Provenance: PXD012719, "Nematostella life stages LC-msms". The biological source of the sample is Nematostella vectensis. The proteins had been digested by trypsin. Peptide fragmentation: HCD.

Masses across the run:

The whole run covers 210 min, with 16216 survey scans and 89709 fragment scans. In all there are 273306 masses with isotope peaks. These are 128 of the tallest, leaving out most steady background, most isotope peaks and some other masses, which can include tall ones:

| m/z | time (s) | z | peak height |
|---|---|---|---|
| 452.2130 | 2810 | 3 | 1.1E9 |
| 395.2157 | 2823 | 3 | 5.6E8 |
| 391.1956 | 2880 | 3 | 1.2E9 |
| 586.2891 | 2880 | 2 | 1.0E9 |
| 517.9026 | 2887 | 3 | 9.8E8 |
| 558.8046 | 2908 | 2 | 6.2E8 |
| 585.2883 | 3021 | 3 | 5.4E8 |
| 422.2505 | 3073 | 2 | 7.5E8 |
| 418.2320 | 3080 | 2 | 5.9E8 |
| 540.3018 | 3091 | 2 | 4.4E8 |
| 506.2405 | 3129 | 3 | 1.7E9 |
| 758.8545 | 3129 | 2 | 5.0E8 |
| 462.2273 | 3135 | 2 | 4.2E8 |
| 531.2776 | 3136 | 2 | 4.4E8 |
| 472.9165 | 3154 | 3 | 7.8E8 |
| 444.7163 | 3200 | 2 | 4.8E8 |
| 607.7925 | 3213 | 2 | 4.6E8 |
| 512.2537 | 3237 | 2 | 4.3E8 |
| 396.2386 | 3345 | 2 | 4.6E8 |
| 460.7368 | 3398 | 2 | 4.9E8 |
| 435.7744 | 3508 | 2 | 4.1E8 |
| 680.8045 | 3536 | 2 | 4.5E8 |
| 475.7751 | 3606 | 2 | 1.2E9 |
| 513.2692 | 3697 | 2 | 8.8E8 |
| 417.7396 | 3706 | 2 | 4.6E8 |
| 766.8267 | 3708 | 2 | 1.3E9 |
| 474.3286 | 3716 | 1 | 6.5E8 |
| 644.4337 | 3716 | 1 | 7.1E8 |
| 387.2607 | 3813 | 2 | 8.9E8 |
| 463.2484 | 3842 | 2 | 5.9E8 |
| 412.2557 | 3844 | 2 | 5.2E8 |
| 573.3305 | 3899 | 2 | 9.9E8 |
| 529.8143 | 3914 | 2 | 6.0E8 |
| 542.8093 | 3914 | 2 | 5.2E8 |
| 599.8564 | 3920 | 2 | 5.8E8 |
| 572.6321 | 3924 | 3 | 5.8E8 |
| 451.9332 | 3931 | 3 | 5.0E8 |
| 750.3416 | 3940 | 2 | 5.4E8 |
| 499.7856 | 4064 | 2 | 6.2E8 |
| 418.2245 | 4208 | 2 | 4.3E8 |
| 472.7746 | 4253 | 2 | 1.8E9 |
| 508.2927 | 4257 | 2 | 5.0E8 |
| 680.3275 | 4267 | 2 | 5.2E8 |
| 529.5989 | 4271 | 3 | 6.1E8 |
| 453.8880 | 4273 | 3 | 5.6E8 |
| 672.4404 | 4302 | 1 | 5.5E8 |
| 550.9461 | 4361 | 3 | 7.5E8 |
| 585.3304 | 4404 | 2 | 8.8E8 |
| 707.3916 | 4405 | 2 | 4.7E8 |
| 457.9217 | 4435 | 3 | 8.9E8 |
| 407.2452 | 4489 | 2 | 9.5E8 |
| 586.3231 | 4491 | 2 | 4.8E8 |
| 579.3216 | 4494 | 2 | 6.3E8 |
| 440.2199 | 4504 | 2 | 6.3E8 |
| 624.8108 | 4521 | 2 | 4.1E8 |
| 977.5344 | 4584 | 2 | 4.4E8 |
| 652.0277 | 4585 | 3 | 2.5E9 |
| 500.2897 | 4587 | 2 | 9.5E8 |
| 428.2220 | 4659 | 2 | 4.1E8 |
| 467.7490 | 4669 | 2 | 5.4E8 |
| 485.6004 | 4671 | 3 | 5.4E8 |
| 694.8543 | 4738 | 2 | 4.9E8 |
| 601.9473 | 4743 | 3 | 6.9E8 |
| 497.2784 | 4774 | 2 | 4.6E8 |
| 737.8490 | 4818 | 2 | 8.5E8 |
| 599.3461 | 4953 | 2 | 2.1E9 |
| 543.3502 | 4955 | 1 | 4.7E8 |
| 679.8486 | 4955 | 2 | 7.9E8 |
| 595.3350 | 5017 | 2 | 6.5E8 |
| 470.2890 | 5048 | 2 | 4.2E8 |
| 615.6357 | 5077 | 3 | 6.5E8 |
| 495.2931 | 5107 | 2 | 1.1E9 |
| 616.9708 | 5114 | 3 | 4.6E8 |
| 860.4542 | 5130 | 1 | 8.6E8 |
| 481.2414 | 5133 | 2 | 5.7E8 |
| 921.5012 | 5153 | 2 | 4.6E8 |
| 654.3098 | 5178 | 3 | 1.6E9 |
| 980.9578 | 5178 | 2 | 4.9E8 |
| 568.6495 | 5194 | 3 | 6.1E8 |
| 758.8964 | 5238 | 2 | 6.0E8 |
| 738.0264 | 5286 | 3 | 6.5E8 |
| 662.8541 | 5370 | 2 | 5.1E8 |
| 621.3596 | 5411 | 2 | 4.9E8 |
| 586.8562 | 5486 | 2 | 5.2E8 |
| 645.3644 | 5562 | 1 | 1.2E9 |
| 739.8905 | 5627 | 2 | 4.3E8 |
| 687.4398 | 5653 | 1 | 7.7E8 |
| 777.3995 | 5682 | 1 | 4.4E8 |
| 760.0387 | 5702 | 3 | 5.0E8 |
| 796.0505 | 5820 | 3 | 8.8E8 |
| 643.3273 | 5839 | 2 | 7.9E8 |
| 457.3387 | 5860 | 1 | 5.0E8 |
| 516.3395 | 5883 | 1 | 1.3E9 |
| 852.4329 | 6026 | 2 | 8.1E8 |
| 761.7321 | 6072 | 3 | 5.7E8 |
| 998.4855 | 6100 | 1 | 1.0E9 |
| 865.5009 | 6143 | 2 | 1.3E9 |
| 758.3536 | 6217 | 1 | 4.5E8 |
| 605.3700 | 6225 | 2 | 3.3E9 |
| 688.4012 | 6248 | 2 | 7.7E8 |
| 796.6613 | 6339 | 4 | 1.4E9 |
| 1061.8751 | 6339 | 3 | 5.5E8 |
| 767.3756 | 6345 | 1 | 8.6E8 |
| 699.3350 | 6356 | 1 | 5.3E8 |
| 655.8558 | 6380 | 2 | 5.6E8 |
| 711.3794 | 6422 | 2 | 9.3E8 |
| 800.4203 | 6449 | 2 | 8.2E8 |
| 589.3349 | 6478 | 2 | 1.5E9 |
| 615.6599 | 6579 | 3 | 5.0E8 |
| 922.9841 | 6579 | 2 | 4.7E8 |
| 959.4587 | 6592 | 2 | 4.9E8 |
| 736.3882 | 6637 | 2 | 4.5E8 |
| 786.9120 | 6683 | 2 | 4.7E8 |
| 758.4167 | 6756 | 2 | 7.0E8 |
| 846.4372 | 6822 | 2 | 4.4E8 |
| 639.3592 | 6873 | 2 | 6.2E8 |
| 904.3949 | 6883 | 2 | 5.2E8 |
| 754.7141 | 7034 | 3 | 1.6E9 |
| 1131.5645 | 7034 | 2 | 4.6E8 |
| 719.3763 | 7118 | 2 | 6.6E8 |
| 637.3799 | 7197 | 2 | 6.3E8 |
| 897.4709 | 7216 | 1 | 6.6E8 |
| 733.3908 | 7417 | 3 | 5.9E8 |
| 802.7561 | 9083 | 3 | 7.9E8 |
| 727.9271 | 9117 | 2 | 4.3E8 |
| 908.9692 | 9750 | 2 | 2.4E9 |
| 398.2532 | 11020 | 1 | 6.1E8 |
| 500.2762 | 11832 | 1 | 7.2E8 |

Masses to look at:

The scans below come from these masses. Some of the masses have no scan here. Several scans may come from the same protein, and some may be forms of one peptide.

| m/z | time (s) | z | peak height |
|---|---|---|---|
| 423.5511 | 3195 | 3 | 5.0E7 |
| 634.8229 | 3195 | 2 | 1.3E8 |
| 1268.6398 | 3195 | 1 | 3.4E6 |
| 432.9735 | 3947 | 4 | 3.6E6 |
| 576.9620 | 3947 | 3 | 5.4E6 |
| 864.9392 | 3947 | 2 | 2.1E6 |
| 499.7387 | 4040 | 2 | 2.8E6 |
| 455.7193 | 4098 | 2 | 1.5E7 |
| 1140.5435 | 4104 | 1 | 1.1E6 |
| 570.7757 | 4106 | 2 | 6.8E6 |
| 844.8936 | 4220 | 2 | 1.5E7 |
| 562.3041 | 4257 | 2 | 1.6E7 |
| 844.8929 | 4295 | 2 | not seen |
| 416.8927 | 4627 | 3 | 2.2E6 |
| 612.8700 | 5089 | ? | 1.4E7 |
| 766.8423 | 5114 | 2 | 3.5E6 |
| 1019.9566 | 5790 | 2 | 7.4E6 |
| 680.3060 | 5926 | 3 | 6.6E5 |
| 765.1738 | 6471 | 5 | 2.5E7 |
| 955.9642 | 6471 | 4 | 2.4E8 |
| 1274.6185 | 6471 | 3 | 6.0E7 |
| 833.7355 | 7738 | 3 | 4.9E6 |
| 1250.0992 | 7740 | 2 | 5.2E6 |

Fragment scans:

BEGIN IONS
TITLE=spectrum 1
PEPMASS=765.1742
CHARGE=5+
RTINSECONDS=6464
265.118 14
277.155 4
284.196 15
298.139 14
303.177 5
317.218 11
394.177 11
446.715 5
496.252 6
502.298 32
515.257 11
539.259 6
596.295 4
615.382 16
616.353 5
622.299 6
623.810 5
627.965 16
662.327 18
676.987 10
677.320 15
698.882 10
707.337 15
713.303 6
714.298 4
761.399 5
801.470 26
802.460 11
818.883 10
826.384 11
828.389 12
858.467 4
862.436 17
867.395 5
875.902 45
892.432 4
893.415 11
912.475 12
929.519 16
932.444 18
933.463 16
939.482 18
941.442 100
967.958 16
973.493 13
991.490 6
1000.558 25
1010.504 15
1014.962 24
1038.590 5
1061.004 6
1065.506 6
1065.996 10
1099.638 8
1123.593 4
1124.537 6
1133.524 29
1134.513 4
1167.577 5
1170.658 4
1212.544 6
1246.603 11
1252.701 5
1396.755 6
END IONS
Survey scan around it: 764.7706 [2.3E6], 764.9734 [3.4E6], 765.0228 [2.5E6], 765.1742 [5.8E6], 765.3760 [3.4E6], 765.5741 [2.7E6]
Fragment assignments: 298.139 [PEA internal], 317.218 [y3], 446.715 [b10^2], 496.252 [b11^2], 502.298 [y5], 539.259 [b6], 615.382 [y6], 698.882 [y13^2], 707.337 [b22^3], 818.883 [b17^2], 867.395 [b18-17^2], 875.902 [b18^2], 892.432 [b10], 929.519 [y8], 932.444 [b19^2], 967.958 [b20^2], 973.493 [b11-18], 991.490 [b11], 1000.558 [y9], 1170.658 [y11], 1212.544 [b25^2], 1396.755 [y13]
Likeliest peptide: GGLSHSPQAGVSDKEGENLANAGSC[Carbamidomethyl]PEAVAQWIGQLGK isolated at M+2
Probability correct: 85%

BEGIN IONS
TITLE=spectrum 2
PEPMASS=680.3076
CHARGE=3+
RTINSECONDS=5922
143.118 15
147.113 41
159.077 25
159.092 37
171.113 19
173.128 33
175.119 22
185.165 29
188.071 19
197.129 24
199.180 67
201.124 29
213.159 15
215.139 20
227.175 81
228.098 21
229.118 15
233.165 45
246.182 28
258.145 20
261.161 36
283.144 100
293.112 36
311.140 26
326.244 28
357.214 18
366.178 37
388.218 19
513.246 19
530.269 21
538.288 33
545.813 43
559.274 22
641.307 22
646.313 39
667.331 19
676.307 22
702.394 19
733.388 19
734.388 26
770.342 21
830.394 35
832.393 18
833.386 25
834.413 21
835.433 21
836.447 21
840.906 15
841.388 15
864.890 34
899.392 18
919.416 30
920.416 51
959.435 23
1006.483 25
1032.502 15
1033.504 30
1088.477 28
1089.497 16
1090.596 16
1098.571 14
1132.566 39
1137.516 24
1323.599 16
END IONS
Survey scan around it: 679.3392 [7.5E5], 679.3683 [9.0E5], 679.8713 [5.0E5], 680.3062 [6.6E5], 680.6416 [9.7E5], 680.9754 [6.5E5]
Fragment assignments: 147.113 [y1], 246.182 [y2], 283.144 [a2], 311.140 [b2], 357.214 [y3-18], 366.178 [PPGN internal], 513.246 [PPGNF internal], 538.288 [y4], 641.307 [PPGNFQ internal], 667.331 [y5], 676.307 [b6], 830.394 [y6], 864.890 [y14^2], 959.435 [y7], 1088.477 [y8]
Likeliest peptide: YFPPGNFQEEYEYEVK
Probability correct: 99%

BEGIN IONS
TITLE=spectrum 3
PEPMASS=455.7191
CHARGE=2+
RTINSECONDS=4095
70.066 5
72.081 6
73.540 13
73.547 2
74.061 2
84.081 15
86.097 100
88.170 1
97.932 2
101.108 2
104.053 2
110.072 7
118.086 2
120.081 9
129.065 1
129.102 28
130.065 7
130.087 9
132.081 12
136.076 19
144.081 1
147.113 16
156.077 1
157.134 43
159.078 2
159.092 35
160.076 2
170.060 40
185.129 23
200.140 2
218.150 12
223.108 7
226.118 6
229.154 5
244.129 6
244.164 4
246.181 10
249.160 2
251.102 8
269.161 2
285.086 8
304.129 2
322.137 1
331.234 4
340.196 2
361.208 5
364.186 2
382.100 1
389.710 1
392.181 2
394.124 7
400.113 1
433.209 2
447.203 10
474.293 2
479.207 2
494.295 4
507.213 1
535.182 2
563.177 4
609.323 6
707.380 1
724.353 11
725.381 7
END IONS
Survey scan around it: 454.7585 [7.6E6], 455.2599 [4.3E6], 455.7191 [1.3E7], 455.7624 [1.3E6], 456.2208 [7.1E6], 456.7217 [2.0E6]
Fragment assignments: 84.081 [immonium K-17], 86.097 [immonium L/I], 101.108 [immonium K], 129.102 [y1-18], 130.087 [y1-17], 136.076 [immonium Y], 147.113 [y1], 157.134 [LA-28 internal], 159.092 [immonium W], 185.129 [LA internal], 200.140 [y2-18], 218.150 [y2], 331.234 [y3], 392.181 [DYL internal], 394.124 [DDY internal], 447.203 [p-17^2], 494.295 [y4], 609.323 [y5], 724.353 [y6]
Likeliest peptide: WDDYLAK
Probability correct: 99%

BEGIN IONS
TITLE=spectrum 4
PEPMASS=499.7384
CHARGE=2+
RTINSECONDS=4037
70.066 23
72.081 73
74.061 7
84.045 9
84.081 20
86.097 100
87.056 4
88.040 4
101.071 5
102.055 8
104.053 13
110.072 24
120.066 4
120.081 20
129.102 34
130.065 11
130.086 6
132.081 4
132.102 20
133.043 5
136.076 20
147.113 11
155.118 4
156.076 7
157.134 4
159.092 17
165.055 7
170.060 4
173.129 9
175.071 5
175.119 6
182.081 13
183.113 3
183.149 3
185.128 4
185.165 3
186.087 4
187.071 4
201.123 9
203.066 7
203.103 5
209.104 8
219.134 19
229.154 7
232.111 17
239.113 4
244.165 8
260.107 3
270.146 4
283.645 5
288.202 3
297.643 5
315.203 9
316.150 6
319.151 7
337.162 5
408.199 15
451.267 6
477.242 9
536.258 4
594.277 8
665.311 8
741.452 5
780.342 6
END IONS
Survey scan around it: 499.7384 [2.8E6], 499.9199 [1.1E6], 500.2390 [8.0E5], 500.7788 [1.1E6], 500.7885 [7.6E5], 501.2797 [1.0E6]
Fragment assignments: 84.045 [immonium Q-17], 86.097 [immonium L/I], 88.040 [immonium D], 101.071 [immonium Q], 110.072 [immonium H], 132.102 [y1], 159.092 [immonium W], 201.123 [y2-18], 209.104 [b2], 219.134 [y2], 297.643 [b5^2], 316.150 [y3-18], 319.151 [b3-18], 337.162 [b3], 408.199 [b4], 594.277 [b5], 665.311 [b6], 780.342 [b7]
Likeliest peptide: HAQAWADSL
Probability correct: 99%

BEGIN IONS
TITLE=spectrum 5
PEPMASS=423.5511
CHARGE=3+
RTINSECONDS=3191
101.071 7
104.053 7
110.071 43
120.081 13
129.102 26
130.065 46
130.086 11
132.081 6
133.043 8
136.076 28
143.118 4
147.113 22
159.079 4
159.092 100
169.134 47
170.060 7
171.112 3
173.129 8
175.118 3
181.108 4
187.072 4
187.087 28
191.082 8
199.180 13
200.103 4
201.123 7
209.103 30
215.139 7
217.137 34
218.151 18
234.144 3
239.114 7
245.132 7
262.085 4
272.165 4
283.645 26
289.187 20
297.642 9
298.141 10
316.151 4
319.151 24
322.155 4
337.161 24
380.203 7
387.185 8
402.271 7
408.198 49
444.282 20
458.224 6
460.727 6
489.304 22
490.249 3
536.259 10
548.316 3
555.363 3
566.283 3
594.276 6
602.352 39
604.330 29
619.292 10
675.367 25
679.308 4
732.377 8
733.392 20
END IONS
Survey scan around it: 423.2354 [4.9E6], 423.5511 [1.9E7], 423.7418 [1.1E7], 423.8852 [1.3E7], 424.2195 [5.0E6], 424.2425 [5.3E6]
Compared with scan 4, this peptide measures about 270.17 Da heavier. The peaks in common include scan 4's b2, b3, b4, b5 and b5^2. Shifted by that mass: scan 4's y1 to 402.271 (y4 here), y2 to 489.304 (y5 here).
Fragment assignments: 101.071 [immonium Q], 110.071 [immonium H], 129.102 [y1-18], 130.086 [y1-17], 147.113 [y1], 159.092 [immonium W], 181.108 [a2], 187.072 [AD internal], 200.103 [AQ internal], 201.123 [y2-17], 209.103 [b2], 218.151 [y2], 289.187 [y3], 297.642 [b5^2], 298.141 [DSL-18 internal], 316.151 [DSL internal], 319.151 [b3-18], 337.161 [b3], 380.203 [a4], 387.185 [ADSL internal], 402.271 [y4], 408.198 [b4], 489.304 [y5], 566.283 [a5], 594.276 [b5], 604.330 [y6], 675.367 [y7]
Likeliest peptide: HAQAWADSLAAK
Probability correct: 99%

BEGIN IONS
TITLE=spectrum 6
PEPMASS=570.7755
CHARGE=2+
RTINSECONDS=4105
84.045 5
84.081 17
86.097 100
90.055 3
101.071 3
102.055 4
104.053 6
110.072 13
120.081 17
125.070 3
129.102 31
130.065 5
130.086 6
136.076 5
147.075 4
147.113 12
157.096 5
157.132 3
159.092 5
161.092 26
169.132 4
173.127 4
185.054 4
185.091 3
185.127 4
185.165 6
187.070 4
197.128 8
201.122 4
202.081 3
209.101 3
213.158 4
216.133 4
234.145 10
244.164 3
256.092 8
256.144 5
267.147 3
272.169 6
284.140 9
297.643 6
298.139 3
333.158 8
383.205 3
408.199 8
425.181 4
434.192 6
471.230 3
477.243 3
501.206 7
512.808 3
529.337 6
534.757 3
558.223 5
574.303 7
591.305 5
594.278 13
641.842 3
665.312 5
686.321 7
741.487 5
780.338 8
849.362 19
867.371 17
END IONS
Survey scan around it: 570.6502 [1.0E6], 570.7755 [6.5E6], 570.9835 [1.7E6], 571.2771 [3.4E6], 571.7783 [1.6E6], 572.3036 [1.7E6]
Against scan 5, this peptide measures about 128.10 Da lighter. Recurring here: that scan's b2, b4, b5 and b5^2. Moved by the same mass: scan 5's y2 to 90.055 (y1 here), y3 to 161.092 (y2 here).
Fragment assignments: 84.045 [immonium Q-17], 86.097 [immonium L/I], 90.055 [y1], 101.071 [immonium Q], 110.072 [immonium H], 157.132 [LA-28 internal], 159.092 [immonium W], 161.092 [y2], 173.127 [SL-28 internal], 185.127 [LA internal], 187.070 [AD internal], 201.122 [SL internal], 209.101 [b2], 297.643 [b5^2], 333.158 [b6^2], 408.199 [b4], 425.181 [b8-18^2], 434.192 [b8^2], 594.278 [b5], 665.312 [b6], 780.338 [b7], 849.362 [b8-18], 867.371 [b8]
Likeliest peptide: HAQAWADSLAA
Probability correct: 99%

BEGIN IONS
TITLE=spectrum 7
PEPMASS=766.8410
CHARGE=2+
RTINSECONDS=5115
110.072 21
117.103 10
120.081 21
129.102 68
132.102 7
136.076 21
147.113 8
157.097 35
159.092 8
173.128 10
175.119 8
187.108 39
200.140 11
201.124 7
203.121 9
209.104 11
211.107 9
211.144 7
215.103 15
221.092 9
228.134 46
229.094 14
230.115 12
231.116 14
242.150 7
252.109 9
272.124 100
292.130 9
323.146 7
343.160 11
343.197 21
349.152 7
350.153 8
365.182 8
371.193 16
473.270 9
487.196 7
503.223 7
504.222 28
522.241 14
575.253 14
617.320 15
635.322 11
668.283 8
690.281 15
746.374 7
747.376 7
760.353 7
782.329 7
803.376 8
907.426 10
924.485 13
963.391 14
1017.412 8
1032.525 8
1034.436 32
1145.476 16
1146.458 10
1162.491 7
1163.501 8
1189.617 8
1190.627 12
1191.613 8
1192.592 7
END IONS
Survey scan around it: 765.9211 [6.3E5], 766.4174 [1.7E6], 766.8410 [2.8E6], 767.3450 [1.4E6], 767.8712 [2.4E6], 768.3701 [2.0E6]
Fragment assignments: 110.072 [immonium H], 120.081 [immonium F], 129.102 [a2], 157.097 [b2], 187.108 [VD-28 internal], 200.140 [VQ-28 internal], 209.104 [AH internal], 215.103 [VD internal], 228.134 [VQ internal], 252.109 [HN internal], 272.124 [b3], 323.146 [AHN internal], 343.160 [DVQ internal], 343.197 [a4], 349.152 [y3-18], 371.193 [b4], 487.196 [y4-17], 504.222 [y4], 575.253 [y5], 690.281 [y6], 803.376 [y7], 963.391 [y8], 1017.412 [y9-17], 1034.436 [y9], 1145.476 [y10-17], 1162.491 [y10], 1163.501 [y10 isotope]
Likeliest peptide: GVDVQAC[Carbamidomethyl]LDAHNSF
Probability correct: 99%

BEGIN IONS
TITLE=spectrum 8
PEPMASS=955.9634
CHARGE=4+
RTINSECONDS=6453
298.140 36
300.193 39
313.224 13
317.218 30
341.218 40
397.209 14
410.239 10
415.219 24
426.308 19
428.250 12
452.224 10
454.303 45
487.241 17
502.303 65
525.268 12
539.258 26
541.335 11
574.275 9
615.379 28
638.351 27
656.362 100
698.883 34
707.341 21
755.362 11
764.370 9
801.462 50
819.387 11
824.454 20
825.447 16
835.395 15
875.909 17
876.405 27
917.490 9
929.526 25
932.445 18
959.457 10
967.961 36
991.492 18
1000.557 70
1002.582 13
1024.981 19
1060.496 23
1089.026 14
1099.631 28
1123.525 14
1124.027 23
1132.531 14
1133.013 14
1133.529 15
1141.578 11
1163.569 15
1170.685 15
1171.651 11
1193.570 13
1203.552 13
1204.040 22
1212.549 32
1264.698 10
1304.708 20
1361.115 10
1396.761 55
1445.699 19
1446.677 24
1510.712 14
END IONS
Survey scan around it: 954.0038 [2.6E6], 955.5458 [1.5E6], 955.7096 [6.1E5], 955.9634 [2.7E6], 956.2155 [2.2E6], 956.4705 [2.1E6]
Fragment assignments: 298.140 [PEA internal], 300.193 [y3-17], 317.218 [y3], 397.209 [PEAV internal], 428.250 [y4-17], 452.224 [b5], 487.241 [b11-18^2], 502.303 [y5], 539.258 [b6], 615.379 [y6], 698.883 [y13^2], 707.341 [b22^3], 755.362 [b24^3], 764.370 [b8], 801.462 [y7], 835.395 [b9], 875.909 [b18^2], 876.405 [b18^2 isotope], 929.526 [y8], 932.445 [b19^2], 959.457 [b20-17^2], 967.961 [b20^2], 991.492 [b11], 1000.557 [y9], 1024.981 [b21^2], 1060.496 [b22^2], 1089.026 [b23^2], 1099.631 [y10], 1123.525 [y33^3], 1124.027 [b24-17^2], 1132.531 [b24^2], 1170.685 [y11], 1193.570 [b13], 1203.552 [b25-18^2], 1204.040 [b25-17^2], 1212.549 [b25^2], 1361.115 [b28^2], 1396.761 [y13]
Likeliest peptide: GGLSHSPQAGVSDKEGENLANAGSC[Carbamidomethyl]PEAVAQWIGQLGK isolated at M+1
Probability correct: 99%

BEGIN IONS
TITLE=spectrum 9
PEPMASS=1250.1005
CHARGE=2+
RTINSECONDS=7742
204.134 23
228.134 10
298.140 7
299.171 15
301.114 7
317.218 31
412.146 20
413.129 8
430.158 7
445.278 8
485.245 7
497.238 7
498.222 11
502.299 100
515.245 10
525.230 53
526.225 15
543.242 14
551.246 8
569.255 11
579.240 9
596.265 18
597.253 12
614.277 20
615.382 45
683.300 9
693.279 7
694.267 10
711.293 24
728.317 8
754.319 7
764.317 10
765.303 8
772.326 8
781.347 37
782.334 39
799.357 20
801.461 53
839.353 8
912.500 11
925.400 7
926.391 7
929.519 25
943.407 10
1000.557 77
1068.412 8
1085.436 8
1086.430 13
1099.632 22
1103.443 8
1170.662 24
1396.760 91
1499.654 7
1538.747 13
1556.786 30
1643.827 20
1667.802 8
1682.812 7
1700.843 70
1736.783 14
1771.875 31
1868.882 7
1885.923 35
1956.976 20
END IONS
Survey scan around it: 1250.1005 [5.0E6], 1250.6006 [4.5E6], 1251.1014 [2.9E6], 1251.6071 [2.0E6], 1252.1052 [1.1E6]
Fragment assignments: 204.134 [y2], 228.134 [NL internal], 298.140 [PEA internal], 299.171 [NLA internal], 301.114 [GEN internal], 317.218 [y3], 412.146 [b4-18], 413.129 [b4-17], 430.158 [b4], 445.278 [y4], 502.299 [y5], 515.245 [a5], 525.230 [b5-18], 543.242 [b5], 596.265 [b6-18], 597.253 [b6-17], 614.277 [b6], 615.382 [y6], 711.293 [b7-17], 728.317 [b7], 781.347 [b8-18], 782.334 [b8-17], 799.357 [b8], 801.461 [y7], 839.353 [b9-17], 912.500 [y8-17], 925.400 [b10-18], 926.391 [b10-17], 929.519 [y8], 943.407 [b10], 1000.557 [y9], 1085.436 [b11-18], 1099.632 [y10], 1103.443 [b11], 1170.662 [y11], 1396.760 [y13], 1499.654 [b15], 1556.786 [y14], 1643.827 [y15], 1700.843 [y16], 1771.875 [y17], 1868.882 [y18-17], 1885.923 [y18], 1956.976 [y19]
Likeliest peptide: EGENLANAGSC[Carbamidomethyl]PEAVAQWIGQLGK
Probability correct: 99%

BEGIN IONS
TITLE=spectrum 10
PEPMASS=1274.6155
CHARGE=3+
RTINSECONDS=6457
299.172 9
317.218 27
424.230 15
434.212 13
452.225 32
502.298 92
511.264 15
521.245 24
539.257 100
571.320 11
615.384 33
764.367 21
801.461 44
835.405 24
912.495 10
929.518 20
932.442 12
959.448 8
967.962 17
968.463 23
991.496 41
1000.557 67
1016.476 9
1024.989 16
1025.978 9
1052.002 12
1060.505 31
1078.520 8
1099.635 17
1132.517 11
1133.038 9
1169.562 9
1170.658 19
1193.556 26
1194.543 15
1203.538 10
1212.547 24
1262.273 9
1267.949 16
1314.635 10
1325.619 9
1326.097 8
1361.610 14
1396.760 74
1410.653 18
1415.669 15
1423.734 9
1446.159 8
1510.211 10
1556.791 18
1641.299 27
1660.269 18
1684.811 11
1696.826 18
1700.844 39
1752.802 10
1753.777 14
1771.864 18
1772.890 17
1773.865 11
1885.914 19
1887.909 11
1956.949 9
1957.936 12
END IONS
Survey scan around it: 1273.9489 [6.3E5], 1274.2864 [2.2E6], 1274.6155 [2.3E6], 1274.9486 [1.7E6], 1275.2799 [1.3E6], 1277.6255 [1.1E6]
Fragment assignments: 299.172 [NLA internal], 317.218 [y3], 424.230 [a5], 434.212 [b5-18], 452.225 [b5], 502.298 [y5], 511.264 [a6], 521.245 [b6-18], 539.257 [b6], 615.384 [y6], 764.367 [b8], 801.461 [y7], 835.405 [b9], 912.495 [y8-17], 929.518 [y8], 932.442 [b19^2], 959.448 [b20-17^2], 967.962 [b20^2], 968.463 [b20^2 isotope], 991.496 [b11], 1000.557 [y9], 1016.476 [b21-17^2], 1024.989 [b21^2], 1052.002 [b22-17^2], 1060.505 [b22^2], 1078.520 [b12], 1099.635 [y10], 1132.517 [b24^2], 1170.658 [y11], 1193.556 [b13], 1203.538 [b25-18^2], 1212.547 [b25^2], 1267.949 [p-18^3], 1396.760 [y13], 1410.653 [b29^2], 1446.159 [b30^2], 1510.211 [b31^2], 1556.791 [y14], 1641.299 [y32^2], 1684.811 [y33^2], 1700.844 [y16], 1771.864 [y17], 1885.914 [y18], 1956.949 [y19], 1957.936 [y19 isotope]
Likeliest peptide: GGLSHSPQAGVSDKEGENLANAGSC[Carbamidomethyl]PEAVAQWIGQLGK isolated at M+2
Probability correct: 99%

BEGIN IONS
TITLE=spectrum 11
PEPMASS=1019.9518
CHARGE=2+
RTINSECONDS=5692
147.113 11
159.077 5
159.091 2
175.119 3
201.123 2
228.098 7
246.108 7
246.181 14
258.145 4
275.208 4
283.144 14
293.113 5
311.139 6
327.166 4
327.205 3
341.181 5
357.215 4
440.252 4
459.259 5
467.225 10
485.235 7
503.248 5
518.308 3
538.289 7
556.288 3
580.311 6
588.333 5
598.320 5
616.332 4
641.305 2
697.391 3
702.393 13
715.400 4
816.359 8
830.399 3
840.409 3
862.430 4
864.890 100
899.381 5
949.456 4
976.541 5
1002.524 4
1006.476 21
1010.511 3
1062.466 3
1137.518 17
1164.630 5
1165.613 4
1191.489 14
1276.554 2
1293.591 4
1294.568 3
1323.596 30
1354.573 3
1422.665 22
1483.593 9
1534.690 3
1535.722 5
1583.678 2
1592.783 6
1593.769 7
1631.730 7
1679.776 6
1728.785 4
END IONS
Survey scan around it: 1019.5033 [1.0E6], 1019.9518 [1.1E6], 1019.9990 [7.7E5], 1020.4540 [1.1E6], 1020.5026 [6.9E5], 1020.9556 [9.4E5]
The same neutral mass as scan 2, at another charge, but 4 min earlier. Recurring here: that scan's b2, y1, y2, y4, y6 and y14^2.
Fragment assignments: 147.113 [y1], 246.181 [y2], 283.144 [a2], 293.113 [EY internal], 311.139 [b2], 357.215 [y3-18], 538.289 [y4], 641.305 [PPGNFQ internal], 816.359 [y13^2], 830.399 [y6], 864.890 [y14^2], 1062.466 [b9-18], 1191.489 [b10-18], 1354.573 [b11-18], 1483.593 [b12-18], 1534.690 [y12], 1631.730 [y13], 1728.785 [y14]
Likeliest peptide: YFPPGNFQEEYEYEVK
Probability correct: 90%

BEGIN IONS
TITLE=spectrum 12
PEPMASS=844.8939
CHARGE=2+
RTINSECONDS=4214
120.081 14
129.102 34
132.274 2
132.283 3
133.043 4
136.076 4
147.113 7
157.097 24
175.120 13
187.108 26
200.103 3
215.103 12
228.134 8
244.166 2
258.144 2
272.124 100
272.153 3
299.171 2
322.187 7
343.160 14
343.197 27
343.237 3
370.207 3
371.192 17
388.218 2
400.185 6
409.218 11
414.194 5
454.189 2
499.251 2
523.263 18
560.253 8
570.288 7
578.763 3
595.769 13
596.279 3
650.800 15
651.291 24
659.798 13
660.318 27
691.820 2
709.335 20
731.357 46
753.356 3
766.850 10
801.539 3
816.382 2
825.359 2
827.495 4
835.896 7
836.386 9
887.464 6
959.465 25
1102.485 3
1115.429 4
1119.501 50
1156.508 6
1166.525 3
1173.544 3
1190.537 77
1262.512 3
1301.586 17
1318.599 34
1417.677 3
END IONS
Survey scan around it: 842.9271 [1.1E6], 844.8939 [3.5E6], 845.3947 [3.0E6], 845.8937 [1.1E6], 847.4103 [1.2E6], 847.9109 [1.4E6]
Relative to scan 7, this peptide measures about 156.11 Da heavier. Recurring here: scan 7's b2, b3 and b4. Moved by the same mass: scan 7's y4 to 660.318 (y5 here), y5 to 731.357 (y6 here), y7 to 959.465 (y8 here), y8 to 1119.501 (y9 here), y9 to 1190.537 (y10 here).
Fragment assignments: 120.081 [immonium F], 129.102 [a2], 133.043 [immonium C(cam)], 157.097 [b2], 175.120 [y1], 187.108 [VD-28 internal], 200.103 [QA internal], 215.103 [VD internal], 228.134 [VQ internal], 272.124 [b3], 299.171 [VQA internal], 322.187 [y2], 343.160 [DVQ internal], 343.197 [a4], 371.192 [b4], 409.218 [y3], 499.251 [b5], 523.263 [y4], 560.253 [y9^2], 570.288 [b6], 595.769 [y10^2], 650.800 [y11-18^2], 651.291 [y11-17^2], 659.798 [y11^2], 660.318 [y5], 709.335 [y12^2], 731.357 [y6], 766.850 [y13^2], 816.382 [y14^2], 835.896 [p-18^2], 836.386 [p-17^2], 959.465 [y8], 1119.501 [y9], 1166.525 [b11], 1190.537 [y10], 1318.599 [y11]
Likeliest peptide: GVDVQAC[Carbamidomethyl]LDAHNSFR
Probability correct: 99%

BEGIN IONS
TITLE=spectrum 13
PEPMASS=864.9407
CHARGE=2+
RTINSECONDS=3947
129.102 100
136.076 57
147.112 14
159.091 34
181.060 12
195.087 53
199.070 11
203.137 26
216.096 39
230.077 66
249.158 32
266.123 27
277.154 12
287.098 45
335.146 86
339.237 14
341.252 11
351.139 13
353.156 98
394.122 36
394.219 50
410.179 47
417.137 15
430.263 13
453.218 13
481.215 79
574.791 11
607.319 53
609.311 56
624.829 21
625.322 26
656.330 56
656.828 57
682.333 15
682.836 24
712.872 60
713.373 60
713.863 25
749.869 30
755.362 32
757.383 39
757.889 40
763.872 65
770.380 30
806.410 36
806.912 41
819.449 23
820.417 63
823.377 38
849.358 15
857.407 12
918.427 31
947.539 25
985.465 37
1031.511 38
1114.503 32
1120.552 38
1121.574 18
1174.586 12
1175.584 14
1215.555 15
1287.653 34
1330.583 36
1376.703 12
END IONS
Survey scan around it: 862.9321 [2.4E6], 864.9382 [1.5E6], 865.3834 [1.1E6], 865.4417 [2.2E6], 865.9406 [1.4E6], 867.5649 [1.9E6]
Fragment assignments: 136.076 [immonium Y], 159.091 [immonium W], 199.070 [b2-17], 203.137 [y2], 216.096 [b2], 266.123 [HGA internal], 335.146 [b3-18], 339.237 [KPL internal], 353.156 [b3], 394.122 [DDY internal], 394.219 [HGAK internal], 410.179 [b4], 417.137 [WDD internal], 453.218 [a5], 481.215 [b5], 609.311 [b6], 624.829 [b11^2], 682.333 [b12^2], 682.836 [b12^2 isotope], 755.362 [b13-17^2], 757.383 [y13^2], 757.889 [y13^2 isotope], 763.872 [b13^2], 819.449 [b8], 820.417 [b14^2], 947.539 [b9], 1120.552 [y9], 1376.703 [y12]
Likeliest peptide: SQHGAKPLKWDDYLA
Probability correct: 99%

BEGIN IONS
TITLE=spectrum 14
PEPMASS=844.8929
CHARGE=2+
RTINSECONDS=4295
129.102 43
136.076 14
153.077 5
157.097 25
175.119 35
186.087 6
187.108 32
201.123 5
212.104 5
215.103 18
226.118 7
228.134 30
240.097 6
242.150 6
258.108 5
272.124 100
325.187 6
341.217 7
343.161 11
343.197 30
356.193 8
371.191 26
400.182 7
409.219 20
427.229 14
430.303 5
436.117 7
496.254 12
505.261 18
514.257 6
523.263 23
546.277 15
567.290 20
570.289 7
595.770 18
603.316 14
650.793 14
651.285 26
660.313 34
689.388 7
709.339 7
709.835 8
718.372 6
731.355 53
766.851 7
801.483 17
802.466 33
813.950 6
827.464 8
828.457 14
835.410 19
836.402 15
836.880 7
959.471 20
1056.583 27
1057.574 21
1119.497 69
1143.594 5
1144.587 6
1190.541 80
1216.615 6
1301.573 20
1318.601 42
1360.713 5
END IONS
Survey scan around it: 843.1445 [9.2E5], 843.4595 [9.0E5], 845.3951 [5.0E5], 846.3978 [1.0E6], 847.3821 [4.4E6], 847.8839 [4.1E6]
The same precursor as scan 12. The peaks in common include scan 12's y6, y8, y9, y10, y10^2, y11, y12^2 and y13^2.
Fragment assignments: 129.102 [a2], 157.097 [b2], 175.119 [y1], 187.108 [VD-28 internal], 215.103 [VD internal], 228.134 [VQ internal], 272.124 [b3], 343.161 [DVQ internal], 343.197 [a4], 371.191 [b4], 409.219 [y3], 505.261 [y4-18], 523.263 [y4], 570.289 [b6], 595.770 [y10^2], 650.793 [y11-18^2], 651.285 [y11-17^2], 660.313 [y5], 709.339 [y12^2], 709.835 [y12^2 isotope], 731.355 [y6], 766.851 [y13^2], 959.471 [y8], 1119.497 [y9], 1190.541 [y10], 1301.573 [y11-17], 1318.601 [y11]
Likeliest peptide: GVDVQAC[Carbamidomethyl]LDAHNSFR
Probability correct: 99%

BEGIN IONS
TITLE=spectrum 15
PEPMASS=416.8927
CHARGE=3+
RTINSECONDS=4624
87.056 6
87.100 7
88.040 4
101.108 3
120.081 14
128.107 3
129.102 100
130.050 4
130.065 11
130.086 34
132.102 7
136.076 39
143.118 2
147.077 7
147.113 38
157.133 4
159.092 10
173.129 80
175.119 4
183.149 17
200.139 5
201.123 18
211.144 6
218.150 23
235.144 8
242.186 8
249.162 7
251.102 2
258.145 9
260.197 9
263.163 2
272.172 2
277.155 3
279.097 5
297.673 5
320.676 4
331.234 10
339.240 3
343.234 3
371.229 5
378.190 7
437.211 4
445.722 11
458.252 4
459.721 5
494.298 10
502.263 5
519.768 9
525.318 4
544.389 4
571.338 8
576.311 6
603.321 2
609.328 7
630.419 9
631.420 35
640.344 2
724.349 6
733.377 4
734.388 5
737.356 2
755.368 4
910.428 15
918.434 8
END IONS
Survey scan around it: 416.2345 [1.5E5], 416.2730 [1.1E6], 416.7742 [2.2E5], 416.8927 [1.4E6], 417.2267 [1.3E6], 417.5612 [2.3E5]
Relative to scan 3, the neutral mass is about 338.23 Da heavier. Shared peaks include that scan's y1, y2, y3, y4, y5 and y6.
Fragment assignments: 88.040 [immonium D], 101.108 [immonium K], 129.102 [y1-18], 130.086 [y1-17], 136.076 [immonium Y], 147.113 [y1], 159.092 [immonium W], 183.149 [a2], 200.139 [y2-18], 201.123 [y2-17], 211.144 [b2], 218.150 [y2], 242.186 [LK internal], 249.162 [YL-28 internal], 251.102 [DY-28 internal], 263.163 [b4^2], 277.155 [YL internal], 279.097 [DY internal], 320.676 [b5^2], 331.234 [y3], 339.240 [b3], 378.190 [b6^2], 459.721 [b7^2], 494.298 [y4], 519.768 [y8^2], 525.318 [b4], 576.311 [y9^2], 609.328 [y5], 640.344 [b5], 724.349 [y6], 737.356 [b6-18], 755.368 [b6], 910.428 [y7], 918.434 [b7]
Likeliest peptide: PLKWDDYLAK
Probability correct: 99%

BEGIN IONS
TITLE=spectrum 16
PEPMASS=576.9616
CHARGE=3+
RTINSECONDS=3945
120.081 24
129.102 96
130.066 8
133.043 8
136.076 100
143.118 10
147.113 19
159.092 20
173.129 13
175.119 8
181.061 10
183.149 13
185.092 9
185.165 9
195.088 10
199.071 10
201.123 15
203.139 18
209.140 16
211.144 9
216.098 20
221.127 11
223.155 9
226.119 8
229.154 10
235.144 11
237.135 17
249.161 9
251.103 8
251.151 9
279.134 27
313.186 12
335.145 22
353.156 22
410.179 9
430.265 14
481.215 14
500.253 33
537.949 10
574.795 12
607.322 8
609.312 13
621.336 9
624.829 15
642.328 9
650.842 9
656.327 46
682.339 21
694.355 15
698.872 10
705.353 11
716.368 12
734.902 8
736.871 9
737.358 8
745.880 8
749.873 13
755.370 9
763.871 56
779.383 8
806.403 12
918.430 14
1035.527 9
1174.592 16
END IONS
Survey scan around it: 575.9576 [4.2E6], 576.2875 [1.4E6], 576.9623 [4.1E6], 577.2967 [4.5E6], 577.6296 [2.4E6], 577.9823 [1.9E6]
The same neutral mass as scan 13, at another charge and at about the same time. Recurring here: scan 13's b3, b4, b5, b6, b11^2, b12^2, b13^2 and y2.
Fragment assignments: 136.076 [immonium Y], 159.092 [immonium W], 199.071 [b2-17], 203.139 [y2], 216.098 [b2], 335.145 [b3-18], 353.156 [b3], 410.179 [b4], 481.215 [b5], 609.312 [b6], 624.829 [b11^2], 682.339 [b12^2], 755.370 [PLKWDD internal], 763.871 [b13^2]
Likeliest peptide: SQHGAKPLKWDDYLA
Probability correct: 99%

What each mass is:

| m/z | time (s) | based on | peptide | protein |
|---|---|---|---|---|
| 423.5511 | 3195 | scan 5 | HAQAWADSLAAK | SCP domain-containing protein (A7S660) |
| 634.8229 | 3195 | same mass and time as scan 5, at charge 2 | HAQAWADSLAAK | SCP domain-containing protein (A7S660) |
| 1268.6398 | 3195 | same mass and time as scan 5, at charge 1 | HAQAWADSLAAK | SCP domain-containing protein (A7S660) |
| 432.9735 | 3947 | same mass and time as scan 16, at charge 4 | SQHGAKPLKWDDYLA | SCP domain-containing protein (A7S660) |
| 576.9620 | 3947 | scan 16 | SQHGAKPLKWDDYLA | SCP domain-containing protein (A7S660) |
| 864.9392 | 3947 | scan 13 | SQHGAKPLKWDDYLA | SCP domain-containing protein (A7S660) |
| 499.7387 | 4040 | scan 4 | HAQAWADSL | SCP domain-containing protein (A7S660) |
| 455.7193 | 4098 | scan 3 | WDDYLAK | SCP domain-containing protein (A7S660) |
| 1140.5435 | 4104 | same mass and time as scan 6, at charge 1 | HAQAWADSLAA | SCP domain-containing protein (A7S660) |
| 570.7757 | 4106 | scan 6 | HAQAWADSLAA | SCP domain-containing protein (A7S660) |
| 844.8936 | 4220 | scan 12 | GVDVQAC[Carbamidomethyl]LDAHNSFR | SCP domain-containing protein (A7S660) |
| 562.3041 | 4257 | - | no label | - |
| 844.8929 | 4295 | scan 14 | GVDVQAC[Carbamidomethyl]LDAHNSFR | SCP domain-containing protein (A7S660) |
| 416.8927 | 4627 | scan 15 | PLKWDDYLAK | SCP domain-containing protein (A7S660) |
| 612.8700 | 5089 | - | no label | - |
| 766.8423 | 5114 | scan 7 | GVDVQAC[Carbamidomethyl]LDAHNSF | SCP domain-containing protein (A7S660) |
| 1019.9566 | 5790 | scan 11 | YFPPGNFQEEYEYEVK | SCP domain-containing protein (A7S660) |
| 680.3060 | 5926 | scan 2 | YFPPGNFQEEYEYEVK | SCP domain-containing protein (A7S660) |
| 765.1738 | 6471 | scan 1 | GGLSHSPQAGVSDKEGENLANAGSC[Carbamidomethyl]PEAVAQWIGQLGK isolated at M+2 | SCP domain-containing protein (A7S660) |
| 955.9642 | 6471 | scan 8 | GGLSHSPQAGVSDKEGENLANAGSC[Carbamidomethyl]PEAVAQWIGQLGK isolated at M+1 | SCP domain-containing protein (A7S660) |
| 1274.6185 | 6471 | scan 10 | GGLSHSPQAGVSDKEGENLANAGSC[Carbamidomethyl]PEAVAQWIGQLGK isolated at M+2 | SCP domain-containing protein (A7S660) |
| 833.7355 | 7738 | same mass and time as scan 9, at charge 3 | EGENLANAGSC[Carbamidomethyl]PEAVAQWIGQLGK | SCP domain-containing protein (A7S660) |
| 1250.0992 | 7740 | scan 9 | EGENLANAGSC[Carbamidomethyl]PEAVAQWIGQLGK | SCP domain-containing protein (A7S660) |

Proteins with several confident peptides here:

- Scans 1, 2, 3, 4, 5, 6, 7, 8, 9, 10, 11, 12, 13, 14, 15 and 16: 11 peptides of SCP domain-containing protein (NEMVEDRAFT_v1g207412, A7S660). These scans cover residues 29-109 and 154-169 of its 170 residues.